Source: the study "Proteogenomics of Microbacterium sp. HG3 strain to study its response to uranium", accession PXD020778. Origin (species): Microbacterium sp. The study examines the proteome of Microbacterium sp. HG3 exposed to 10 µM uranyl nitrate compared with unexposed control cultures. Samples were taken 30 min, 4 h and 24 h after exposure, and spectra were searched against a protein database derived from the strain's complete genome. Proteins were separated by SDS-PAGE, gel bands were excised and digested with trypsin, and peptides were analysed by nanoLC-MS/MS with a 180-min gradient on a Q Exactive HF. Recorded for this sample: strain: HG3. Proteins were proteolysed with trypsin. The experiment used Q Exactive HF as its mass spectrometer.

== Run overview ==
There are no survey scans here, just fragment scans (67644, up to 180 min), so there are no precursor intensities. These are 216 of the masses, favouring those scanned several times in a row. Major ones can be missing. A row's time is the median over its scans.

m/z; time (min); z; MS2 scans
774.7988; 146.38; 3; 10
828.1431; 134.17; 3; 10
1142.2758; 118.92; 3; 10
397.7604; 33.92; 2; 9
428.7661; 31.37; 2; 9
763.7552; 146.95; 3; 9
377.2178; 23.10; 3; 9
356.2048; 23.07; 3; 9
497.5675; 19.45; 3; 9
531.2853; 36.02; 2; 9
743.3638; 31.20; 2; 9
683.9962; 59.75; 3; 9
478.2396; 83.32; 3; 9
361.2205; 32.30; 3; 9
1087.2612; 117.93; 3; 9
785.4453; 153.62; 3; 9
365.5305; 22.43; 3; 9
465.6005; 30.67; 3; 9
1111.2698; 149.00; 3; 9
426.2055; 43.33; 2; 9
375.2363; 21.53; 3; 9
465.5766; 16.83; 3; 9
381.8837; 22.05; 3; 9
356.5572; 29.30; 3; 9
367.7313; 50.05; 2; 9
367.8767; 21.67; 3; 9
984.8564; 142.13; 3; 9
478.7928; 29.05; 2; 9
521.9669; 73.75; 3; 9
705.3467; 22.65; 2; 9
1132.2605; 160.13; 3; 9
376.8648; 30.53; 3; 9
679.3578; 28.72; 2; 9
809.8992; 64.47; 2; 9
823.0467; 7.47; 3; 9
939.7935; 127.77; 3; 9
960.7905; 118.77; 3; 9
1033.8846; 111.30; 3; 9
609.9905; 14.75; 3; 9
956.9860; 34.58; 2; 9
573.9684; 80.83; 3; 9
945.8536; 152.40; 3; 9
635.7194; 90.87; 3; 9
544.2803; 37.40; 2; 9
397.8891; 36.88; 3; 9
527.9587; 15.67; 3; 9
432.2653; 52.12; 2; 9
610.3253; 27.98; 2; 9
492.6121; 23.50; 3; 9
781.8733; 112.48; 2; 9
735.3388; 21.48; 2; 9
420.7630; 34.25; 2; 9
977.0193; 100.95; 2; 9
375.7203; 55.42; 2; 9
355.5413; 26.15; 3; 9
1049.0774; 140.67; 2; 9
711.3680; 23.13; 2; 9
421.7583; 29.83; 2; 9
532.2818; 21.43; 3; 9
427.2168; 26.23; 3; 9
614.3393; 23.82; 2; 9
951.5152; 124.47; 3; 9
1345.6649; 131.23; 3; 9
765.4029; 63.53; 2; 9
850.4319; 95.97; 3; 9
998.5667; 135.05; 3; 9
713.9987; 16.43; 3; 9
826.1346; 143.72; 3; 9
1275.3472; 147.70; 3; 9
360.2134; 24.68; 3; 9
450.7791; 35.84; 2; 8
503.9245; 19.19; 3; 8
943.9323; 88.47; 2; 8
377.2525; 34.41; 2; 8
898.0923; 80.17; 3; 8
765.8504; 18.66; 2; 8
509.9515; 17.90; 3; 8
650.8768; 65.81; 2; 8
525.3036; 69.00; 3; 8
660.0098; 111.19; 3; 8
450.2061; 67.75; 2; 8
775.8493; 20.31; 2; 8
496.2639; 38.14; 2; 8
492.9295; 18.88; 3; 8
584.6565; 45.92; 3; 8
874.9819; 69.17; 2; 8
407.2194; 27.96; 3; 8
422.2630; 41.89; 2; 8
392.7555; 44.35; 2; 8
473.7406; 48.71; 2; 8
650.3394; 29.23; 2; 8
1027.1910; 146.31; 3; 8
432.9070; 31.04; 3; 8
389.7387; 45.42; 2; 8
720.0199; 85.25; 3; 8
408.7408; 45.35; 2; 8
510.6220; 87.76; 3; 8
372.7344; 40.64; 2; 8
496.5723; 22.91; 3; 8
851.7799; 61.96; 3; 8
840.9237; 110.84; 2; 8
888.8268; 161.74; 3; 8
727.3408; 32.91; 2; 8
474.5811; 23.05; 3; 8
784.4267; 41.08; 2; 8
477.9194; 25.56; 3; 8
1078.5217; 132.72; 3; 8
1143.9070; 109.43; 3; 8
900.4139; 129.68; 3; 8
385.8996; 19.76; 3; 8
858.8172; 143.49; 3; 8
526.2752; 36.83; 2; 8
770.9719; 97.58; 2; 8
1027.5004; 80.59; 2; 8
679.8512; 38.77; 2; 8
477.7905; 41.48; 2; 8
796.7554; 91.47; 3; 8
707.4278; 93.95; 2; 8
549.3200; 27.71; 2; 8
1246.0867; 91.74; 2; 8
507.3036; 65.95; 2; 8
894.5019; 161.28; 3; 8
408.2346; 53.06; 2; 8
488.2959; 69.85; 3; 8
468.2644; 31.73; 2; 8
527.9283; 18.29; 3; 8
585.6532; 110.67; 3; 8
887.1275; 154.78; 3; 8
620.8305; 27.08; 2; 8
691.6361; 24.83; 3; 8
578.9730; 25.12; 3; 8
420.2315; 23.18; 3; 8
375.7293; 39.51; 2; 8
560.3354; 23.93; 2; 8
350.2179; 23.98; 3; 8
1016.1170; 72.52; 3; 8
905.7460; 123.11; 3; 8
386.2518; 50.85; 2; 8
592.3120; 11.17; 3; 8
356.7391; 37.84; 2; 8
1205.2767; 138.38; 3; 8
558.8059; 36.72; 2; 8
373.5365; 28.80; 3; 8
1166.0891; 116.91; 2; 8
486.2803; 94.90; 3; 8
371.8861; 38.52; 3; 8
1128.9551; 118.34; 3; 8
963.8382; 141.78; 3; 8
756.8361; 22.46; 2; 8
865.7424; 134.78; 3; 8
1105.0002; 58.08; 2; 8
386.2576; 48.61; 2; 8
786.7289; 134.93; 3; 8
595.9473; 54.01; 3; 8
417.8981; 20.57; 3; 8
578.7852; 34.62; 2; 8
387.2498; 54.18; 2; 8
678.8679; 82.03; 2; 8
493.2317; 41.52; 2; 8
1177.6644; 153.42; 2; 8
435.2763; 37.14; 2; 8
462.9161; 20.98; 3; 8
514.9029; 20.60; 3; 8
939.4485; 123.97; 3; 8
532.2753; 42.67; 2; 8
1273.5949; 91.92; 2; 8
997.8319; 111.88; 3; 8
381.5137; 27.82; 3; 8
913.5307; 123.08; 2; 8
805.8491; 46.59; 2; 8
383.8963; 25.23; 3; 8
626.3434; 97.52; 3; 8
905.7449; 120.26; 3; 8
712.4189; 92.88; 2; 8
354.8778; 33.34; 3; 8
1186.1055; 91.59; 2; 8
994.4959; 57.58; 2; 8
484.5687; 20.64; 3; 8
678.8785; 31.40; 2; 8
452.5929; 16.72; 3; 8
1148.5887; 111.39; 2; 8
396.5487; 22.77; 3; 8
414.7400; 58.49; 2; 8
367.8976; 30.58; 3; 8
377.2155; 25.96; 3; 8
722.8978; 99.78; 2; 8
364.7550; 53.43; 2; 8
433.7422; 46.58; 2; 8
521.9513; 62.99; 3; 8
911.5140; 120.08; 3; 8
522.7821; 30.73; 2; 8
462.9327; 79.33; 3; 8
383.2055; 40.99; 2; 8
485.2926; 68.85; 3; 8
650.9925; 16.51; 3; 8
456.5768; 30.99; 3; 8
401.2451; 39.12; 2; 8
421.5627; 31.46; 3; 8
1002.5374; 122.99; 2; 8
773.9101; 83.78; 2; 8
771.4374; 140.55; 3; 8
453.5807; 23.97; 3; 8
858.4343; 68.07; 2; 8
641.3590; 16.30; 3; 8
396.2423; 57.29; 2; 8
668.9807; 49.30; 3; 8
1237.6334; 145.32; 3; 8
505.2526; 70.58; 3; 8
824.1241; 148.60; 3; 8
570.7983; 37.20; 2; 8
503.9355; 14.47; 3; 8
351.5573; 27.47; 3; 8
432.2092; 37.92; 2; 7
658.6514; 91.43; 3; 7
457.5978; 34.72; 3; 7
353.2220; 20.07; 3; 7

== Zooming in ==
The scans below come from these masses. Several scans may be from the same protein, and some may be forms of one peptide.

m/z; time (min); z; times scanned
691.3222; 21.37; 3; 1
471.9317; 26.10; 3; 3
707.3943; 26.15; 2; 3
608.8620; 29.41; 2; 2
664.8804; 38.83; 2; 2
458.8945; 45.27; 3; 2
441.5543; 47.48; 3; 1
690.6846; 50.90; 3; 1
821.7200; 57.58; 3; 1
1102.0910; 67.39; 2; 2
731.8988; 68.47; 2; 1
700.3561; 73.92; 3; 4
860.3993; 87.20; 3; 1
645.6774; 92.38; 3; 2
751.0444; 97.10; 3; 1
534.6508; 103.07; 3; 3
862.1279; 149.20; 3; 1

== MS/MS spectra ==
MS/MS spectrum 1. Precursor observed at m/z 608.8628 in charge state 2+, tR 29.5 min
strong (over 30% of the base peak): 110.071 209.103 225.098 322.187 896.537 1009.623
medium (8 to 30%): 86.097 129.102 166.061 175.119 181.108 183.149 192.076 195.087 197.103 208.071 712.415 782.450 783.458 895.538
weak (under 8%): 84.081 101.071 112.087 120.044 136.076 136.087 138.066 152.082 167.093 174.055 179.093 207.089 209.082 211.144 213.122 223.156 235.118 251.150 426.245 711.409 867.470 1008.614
Suggested sequence: AHLIATIAPGPR
Probability: 0.99
Identified fragments: imm(L/I) (86.097), imm(H) (110.071), imm(R-NH3) (112.087), y1 (175.119), a2 (181.108), b2 (209.103), int HL-CO (223.156), int HL (251.150), b3 (322.187), y4 (426.245), y7 (711.409), y8 (782.450), y9 (895.538), y10 (1008.614)

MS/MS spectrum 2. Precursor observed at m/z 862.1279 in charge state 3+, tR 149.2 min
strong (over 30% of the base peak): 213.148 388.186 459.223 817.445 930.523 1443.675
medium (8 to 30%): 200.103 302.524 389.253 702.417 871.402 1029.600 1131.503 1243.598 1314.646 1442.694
Suggested sequence: (pyro)-QYLALGDRDDLAQLVLDELALTR
Probability: 0.90
Identified fragments: int AQ (200.103), b3 (388.186), y3 (389.253), b4 (459.223), y6 (702.417), y7 (817.445), y8 (930.523), y9 (1029.600), b11 (1243.598), b12 (1314.646), b13 (1442.694)

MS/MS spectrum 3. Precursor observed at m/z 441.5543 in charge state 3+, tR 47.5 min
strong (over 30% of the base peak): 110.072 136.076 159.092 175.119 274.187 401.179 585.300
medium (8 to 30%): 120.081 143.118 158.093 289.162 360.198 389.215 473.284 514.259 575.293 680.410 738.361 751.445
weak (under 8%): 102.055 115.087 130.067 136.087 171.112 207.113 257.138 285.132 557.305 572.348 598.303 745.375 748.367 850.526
Suggested sequence: REDLAYWDVR
Probability: 0.99
Identified fragments: imm(E) (102.055), imm(Y) (136.076), y1-NH3 (158.093), imm(W) (159.092), y1 (175.119), y2 (274.187), y3 (389.215), b3 (401.179), b4 (514.259), a5 (557.305), y4 (575.293), b5 (585.300), y5 (738.361), b6 (748.367)
Probably co-isolated: RLLPAEAVLAGGR, 3+, precursor 441.60. Ions: y3 (289.162), y4 (360.198), y5 (473.284), y6 (572.348), b6 (680.410), b7 (751.445)

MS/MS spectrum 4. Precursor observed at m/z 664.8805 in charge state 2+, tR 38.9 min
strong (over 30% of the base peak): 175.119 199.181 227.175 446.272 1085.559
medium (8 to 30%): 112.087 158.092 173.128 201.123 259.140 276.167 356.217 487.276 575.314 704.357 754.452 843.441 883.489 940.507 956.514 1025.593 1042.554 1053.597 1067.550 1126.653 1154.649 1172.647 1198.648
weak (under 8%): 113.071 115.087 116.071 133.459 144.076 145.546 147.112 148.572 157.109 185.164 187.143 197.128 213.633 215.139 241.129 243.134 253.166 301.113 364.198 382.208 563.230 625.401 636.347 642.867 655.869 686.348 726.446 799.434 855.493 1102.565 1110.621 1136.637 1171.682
Suggested sequence: LIELREEGLTR
Probability: 0.99
Identified fragments: imm(R-NH3) (112.087), y1-H2O (157.109), y1-NH3 (158.092), y1 (175.119), int LT-CO (187.143), int LT-H2O (197.128), a2 (199.181), int LT (215.139), b2 (227.175), int IE (243.134), y2-NH3 (259.140), y2 (276.167), b3 (356.217), y4 (446.272), y8^2+ (487.276), y5 (575.314), b5 (625.401), precursor-H2O^2+ (655.869), y6-H2O (686.348), y6 (704.357), a6 (726.446), b6 (754.452), y7-NH3 (843.441), a7 (855.493), b7 (883.489), b8 (940.507), y8-NH3 (956.514), a9 (1025.593), b9 (1053.597), y9-NH3 (1085.559), a10 (1126.653), b10-H2O (1136.637), b10 (1154.649), y10-NH3 (1198.648)

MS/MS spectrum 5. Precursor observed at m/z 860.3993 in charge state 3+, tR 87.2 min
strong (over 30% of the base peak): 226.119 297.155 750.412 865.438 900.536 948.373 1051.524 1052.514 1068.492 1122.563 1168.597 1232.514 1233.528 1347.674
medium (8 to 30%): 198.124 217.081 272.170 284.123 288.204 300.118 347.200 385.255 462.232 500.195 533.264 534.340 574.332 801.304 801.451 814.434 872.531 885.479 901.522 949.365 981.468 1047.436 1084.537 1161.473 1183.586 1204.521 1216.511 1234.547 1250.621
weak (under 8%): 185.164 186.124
Suggested sequence: DTSGTHSDFVNAPQAWDSEFVIR
Probability: 0.99
Identified fragments: int PQ-CO (198.124), b2 (217.081), int PQ (226.119), y2 (288.204), int APQ (297.155), y4 (534.340), y6 (750.412), b8 (801.304), y7 (865.438), b9 (948.373), b10 (1047.436), y8 (1051.524), y9 (1122.563), b11 (1161.473), a12 (1204.521), b12 (1232.514), b12 isotope (1233.528), y10 (1250.621), y11 (1347.674)

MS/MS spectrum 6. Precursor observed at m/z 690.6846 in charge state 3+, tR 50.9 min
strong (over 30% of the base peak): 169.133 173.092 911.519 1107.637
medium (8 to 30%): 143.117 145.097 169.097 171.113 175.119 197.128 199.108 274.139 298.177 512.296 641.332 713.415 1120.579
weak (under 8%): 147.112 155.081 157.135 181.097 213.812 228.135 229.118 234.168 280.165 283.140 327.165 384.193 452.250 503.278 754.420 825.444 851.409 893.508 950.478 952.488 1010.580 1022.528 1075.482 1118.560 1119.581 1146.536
Suggested sequence: VAPGQTGREAYDALESHLR
Probability: 0.90
Identified fragments: a2 (143.117), b2 (171.113), y1 (175.119), int PGQ (283.140), y4 (512.296), y5 (641.332), y6 (754.420), y7 (825.444), y17^2+ (950.478)

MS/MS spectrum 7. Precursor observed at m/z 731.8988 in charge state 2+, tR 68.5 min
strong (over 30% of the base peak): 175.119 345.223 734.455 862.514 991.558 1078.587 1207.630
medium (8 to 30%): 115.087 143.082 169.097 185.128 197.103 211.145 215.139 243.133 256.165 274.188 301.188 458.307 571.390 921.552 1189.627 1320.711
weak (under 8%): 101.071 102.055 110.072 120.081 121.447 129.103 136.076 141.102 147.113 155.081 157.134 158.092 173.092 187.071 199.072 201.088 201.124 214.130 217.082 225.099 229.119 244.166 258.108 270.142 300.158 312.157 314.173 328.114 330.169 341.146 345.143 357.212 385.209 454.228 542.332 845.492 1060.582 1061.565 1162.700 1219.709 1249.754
Suggested sequence: AALESEQYLLAVR
Probability: 0.99
Identified fragments: imm(Q) (101.071), imm(E) (102.055), a2 (115.087), imm(Y) (136.076), b2 (143.082), int AL-CO (157.134), y1-NH3 (158.092), y1 (175.119), int AL (185.128), int ES-H2O (199.072), int LE-CO (215.139), int ES (217.082), int LE (243.133), b3 (256.165), int EQ (258.108), y2 (274.188), int ALE (314.173), int SEQ (345.143), y3 (345.223), a4 (357.212), b4 (385.209), b5-H2O (454.228), y4 (458.307), y5 (571.390), y6 (734.455), y7-NH3 (845.492), y7 (862.514), y8 (991.558), y9-H2O (1060.582), y9-NH3 (1061.565), y9 (1078.587), y10 (1207.630), y11 (1320.711)

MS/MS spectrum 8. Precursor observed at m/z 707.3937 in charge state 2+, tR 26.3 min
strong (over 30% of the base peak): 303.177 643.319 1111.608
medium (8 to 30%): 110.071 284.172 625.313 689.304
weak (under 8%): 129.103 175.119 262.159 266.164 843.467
Suggested sequence: ALRTEAVAAIDQR
Probability: 0.90
Identified fragments: y1 (175.119), y2 (303.177), y8 (843.467), b11 (1111.608)

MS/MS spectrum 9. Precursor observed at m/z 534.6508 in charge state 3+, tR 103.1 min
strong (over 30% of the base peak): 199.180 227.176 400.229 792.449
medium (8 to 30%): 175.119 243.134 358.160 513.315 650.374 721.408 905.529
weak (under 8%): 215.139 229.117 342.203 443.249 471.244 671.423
Suggested sequence: LLLEDLLAAHLPGAR
Probability: 0.99
Identified fragments: y1 (175.119), a2 (199.180), int LE-CO (215.139), b2 (227.176), int DL (229.117), int LE (243.134), int DLL (342.203), int LED (358.160), y4 (400.229), int LLED (471.244), y5 (513.315), y6 (650.374), y7 (721.408), y8 (792.449), y9 (905.529)

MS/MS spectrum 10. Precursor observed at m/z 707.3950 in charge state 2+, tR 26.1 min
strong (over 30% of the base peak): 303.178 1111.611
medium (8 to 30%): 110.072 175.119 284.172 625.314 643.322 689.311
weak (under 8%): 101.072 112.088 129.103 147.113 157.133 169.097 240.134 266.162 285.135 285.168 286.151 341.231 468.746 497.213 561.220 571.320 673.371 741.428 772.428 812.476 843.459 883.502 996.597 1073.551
Same precursor as scan 8 and at about the same time. Recurring here: scan 8's b11, y1, y2 and y8.
Suggested sequence: ALRTEAVAAIDQR
Probability: 0.99
Identified fragments: imm(Q) (101.072), imm(R-NH3) (112.088), a2 (157.133), y1 (175.119), y2-H2O (285.168), y2-NH3 (286.151), y2 (303.178), b3 (341.231), b5 (571.320), y6 (673.371), b7 (741.428), y7 (772.428), b8 (812.476), y8 (843.459), b9 (883.502), b10 (996.597), y10 (1073.551), b11 (1111.611)

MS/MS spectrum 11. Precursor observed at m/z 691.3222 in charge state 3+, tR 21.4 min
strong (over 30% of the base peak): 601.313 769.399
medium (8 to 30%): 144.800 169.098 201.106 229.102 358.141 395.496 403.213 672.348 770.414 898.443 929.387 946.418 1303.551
Suggested sequence: QEQTRSESPMEPAPTPMR
Probability: 0.90
Identified fragments: int PA (169.098), int PM-CO (201.106), int PM (229.102), int PME (358.141), y3 (403.213), y5 (601.313), y6 (672.348), y7 (769.399), y8 (898.443), b8-NH3 (929.387), b8 (946.418), b11 (1303.551)

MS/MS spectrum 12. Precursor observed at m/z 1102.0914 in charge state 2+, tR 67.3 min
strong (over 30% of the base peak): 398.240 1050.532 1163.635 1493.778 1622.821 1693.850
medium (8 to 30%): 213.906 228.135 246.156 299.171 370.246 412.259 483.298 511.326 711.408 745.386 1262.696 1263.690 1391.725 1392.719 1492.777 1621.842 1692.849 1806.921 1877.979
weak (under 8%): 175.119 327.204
Suggested sequence: AGVVALAETEVLPAHGEAIEAR
Probability: 0.99
Identified fragments: y1 (175.119), b3 (228.135), y2 (246.156), b4 (327.204), a5 (370.246), b5 (398.240), b6 (511.326), b8 (711.408), y7 (745.386), y10 (1050.532), y11 (1163.635), y12 (1262.696), y13 (1391.725), y13 isotope (1392.719), y14 (1492.777), y15 (1621.842), y16 (1692.849)

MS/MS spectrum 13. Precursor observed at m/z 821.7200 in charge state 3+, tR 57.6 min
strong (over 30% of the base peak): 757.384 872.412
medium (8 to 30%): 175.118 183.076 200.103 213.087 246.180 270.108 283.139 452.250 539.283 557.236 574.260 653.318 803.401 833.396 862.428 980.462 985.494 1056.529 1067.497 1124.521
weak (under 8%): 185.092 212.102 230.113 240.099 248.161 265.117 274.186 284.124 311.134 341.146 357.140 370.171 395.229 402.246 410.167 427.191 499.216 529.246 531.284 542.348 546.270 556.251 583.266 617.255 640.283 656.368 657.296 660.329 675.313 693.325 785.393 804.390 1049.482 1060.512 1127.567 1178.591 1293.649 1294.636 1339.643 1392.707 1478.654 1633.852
Suggested sequence: SAGSM(ox)RGGIFSGPDAALDPEEQVR
Probability: 0.90
Identified fragments: y1 (175.118), int PD-CO (185.092), int PD (213.087), int GPD (270.108), y2 (274.186), int PDA (284.124), int GPDA (341.146), int SGPD (357.140), y3 (402.246), y4 (531.284), y5 (660.329), y6 (757.384), b9 (833.396), y7 (872.412), b10 (980.462), y8 (985.494), b11-H2O (1049.482), y9 (1056.529), b12-CH4SO (1060.512), b11 (1067.497), b12 (1124.521), y10 (1127.567), y12 (1339.643), b16 (1478.654)

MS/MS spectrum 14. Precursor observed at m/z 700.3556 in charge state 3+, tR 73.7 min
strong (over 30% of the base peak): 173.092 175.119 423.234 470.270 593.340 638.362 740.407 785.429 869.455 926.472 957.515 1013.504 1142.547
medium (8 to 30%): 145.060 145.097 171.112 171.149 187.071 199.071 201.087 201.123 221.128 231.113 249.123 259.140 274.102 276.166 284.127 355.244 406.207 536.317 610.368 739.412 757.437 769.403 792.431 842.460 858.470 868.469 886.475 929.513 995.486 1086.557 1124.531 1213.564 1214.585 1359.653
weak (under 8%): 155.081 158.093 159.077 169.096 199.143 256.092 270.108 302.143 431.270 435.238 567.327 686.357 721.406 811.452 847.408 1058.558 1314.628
Suggested sequence: VVRDPAFTAESGEFGIFTR
Probability: 0.99
Identified fragments: int SG (145.060), int TA-CO (145.097), int TA-H2O (155.081), y1-NH3 (158.093), int GE-CO (159.077), int PA (169.096), int GI (171.112), a2 (171.149), int TA (173.092), y1 (175.119), int GE (187.071), b2 (199.143), int AE (201.087), int FT-CO (221.128), int FT-H2O (231.113), int FT (249.123), int ESG-H2O (256.092), y2-NH3 (259.140), int ESG (274.102), y2 (276.166), b3 (355.244), y3-NH3 (406.207), y3 (423.234), b4 (470.270), y4 (536.317), b5 (567.327), y5 (593.340), a6 (610.368), b6 (638.362), y6 (740.407), a7 (757.437), b7 (785.429), b8-H2O (868.469), y7 (869.455), b8 (886.475), y8 (926.472), a9 (929.513), b9 (957.515), y9-H2O (995.486), y9 (1013.504), a10 (1058.558), b10 (1086.557), y10-H2O (1124.531), y10 (1142.547), y12 (1314.628), b13 (1359.653)

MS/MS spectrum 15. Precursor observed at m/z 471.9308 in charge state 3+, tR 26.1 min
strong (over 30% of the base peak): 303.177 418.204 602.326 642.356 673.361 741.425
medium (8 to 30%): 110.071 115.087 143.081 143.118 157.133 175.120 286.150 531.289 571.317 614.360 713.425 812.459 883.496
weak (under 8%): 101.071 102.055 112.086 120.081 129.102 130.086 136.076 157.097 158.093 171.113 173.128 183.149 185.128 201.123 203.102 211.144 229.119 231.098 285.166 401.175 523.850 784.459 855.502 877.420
The same neutral mass as scan 10, at another charge and at about the same time. Recurring here: scan 10's b5, b7, b8, b9, y1, y2 and y6.
Suggested sequence: ALRTEAVAAIDQR
Probability: 0.99
Identified fragments: imm(Q) (101.071), imm(E) (102.055), imm(R-NH3) (112.086), int AA-CO (115.087), int AA (143.081), int AV-CO (143.118), a2 (157.133), y1-NH3 (158.093), int AV (171.113), y1 (175.120), b2 (185.128), int ID-CO (201.123), int TE-CO (203.102), int ID (229.119), int TE (231.098), y2-H2O (285.166), y2-NH3 (286.150), y2 (303.177), y3-NH3 (401.175), y3 (418.204), y4 (531.289), b5 (571.317), y5 (602.326), a6 (614.360), b6 (642.356), y6 (673.361), a7 (713.425), b7 (741.425), b8 (812.459), a9 (855.502), b9 (883.496)

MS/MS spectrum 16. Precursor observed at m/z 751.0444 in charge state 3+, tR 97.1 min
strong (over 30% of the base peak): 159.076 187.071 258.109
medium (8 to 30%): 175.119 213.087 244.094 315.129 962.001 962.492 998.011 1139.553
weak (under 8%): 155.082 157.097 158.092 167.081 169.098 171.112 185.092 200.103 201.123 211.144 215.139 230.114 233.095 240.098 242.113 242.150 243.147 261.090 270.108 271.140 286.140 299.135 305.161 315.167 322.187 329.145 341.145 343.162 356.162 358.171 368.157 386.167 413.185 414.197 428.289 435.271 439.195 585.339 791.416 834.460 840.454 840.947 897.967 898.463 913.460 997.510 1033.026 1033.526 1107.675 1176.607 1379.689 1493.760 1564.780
Suggested sequence: DAAAGADVALTRPEWYELFR
Probability: 0.99
Identified fragments: y1-NH3 (158.092), a2 (159.076), int VA (171.112), y1 (175.119), b2 (187.071), int AAG (200.103), int LT (215.139), a3 (230.114), b3-H2O (240.098), int GAD (244.094), b3 (258.109), int AAAG (271.140), int ADV (286.140), y2-NH3 (305.161), int AGAD (315.129), y2 (322.187), b4 (329.145), int GADV (343.162), a5 (358.171), b5-H2O (368.157), b5 (386.167), int PEW (413.185), y3 (435.271), b6-H2O (439.195), y13^2+ (840.454), y14^2+ (897.967), y14^2+ isotope (898.463), y6 (913.460), y16^2+ (962.001), y17^2+ (997.510), y18^2+ (1033.026), y8 (1139.553), y10-NH3 (1379.689)

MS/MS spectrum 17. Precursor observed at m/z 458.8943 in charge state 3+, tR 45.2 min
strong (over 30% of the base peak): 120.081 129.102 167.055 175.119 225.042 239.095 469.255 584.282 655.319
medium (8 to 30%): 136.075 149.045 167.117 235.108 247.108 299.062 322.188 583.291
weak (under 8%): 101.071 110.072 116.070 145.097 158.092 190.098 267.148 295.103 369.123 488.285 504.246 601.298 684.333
Suggested sequence: EYKPTTADFFR
Probability: 0.99
Identified fragments: imm(F) (120.081), imm(Y) (136.075), y1-NH3 (158.092), y1 (175.119), y2 (322.188), y3 (469.255), y4 (584.282), b5-H2O (601.298), y5 (655.319)

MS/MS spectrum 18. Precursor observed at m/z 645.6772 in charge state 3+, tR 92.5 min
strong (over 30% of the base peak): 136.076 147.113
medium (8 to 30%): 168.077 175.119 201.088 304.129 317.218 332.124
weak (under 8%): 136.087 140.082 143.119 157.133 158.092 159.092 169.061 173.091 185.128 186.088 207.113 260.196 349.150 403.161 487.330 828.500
Suggested sequence: QGYAETSLREIAEAVGIK
Probability: 0.90
Identified fragments: imm(Y) (136.076), y1 (147.113), int IA-CO (157.133), a2 (158.092), b2-H2O (168.077), b2-NH3 (169.061), int AE-CO (173.091), int IA (185.128), b2 (186.088), int AE (201.088), y2 (260.196), y3 (317.218), b3-NH3 (332.124), b3 (349.150), b4-NH3 (403.161), y5 (487.330)

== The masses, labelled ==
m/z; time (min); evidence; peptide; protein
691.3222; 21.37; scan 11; QEQTRSESPMEPAPTPMR; -
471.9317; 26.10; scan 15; ALRTEAVAAIDQR; -
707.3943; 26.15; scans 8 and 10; ALRTEAVAAIDQR; -
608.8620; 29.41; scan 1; AHLIATIAPGPR; Uncharacterized protein (A0AAJ5VD53)
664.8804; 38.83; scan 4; LIELREEGLTR; -
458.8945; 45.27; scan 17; EYKPTTADFFR; -
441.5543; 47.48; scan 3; REDLAYWDVR; -
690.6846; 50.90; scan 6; VAPGQTGREAYDALESHLR; -
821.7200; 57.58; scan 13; SAGSM(ox)RGGIFSGPDAALDPEEQVR; -
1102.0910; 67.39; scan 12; AGVVALAETEVLPAHGEAIEAR; -
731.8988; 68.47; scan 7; AALESEQYLLAVR; -
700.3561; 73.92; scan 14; VVRDPAFTAESGEFGIFTR; -
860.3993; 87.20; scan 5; DTSGTHSDFVNAPQAWDSEFVIR; -
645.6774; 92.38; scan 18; QGYAETSLREIAEAVGIK; TetR/AcrR family transcriptional regulator (A0AAJ5VBY1)
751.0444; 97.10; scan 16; DAAAGADVALTRPEWYELFR; -
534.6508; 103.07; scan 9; LLLEDLLAAHLPGAR; -
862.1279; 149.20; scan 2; (pyro)-QYLALGDRDDLAQLVLDELALTR; -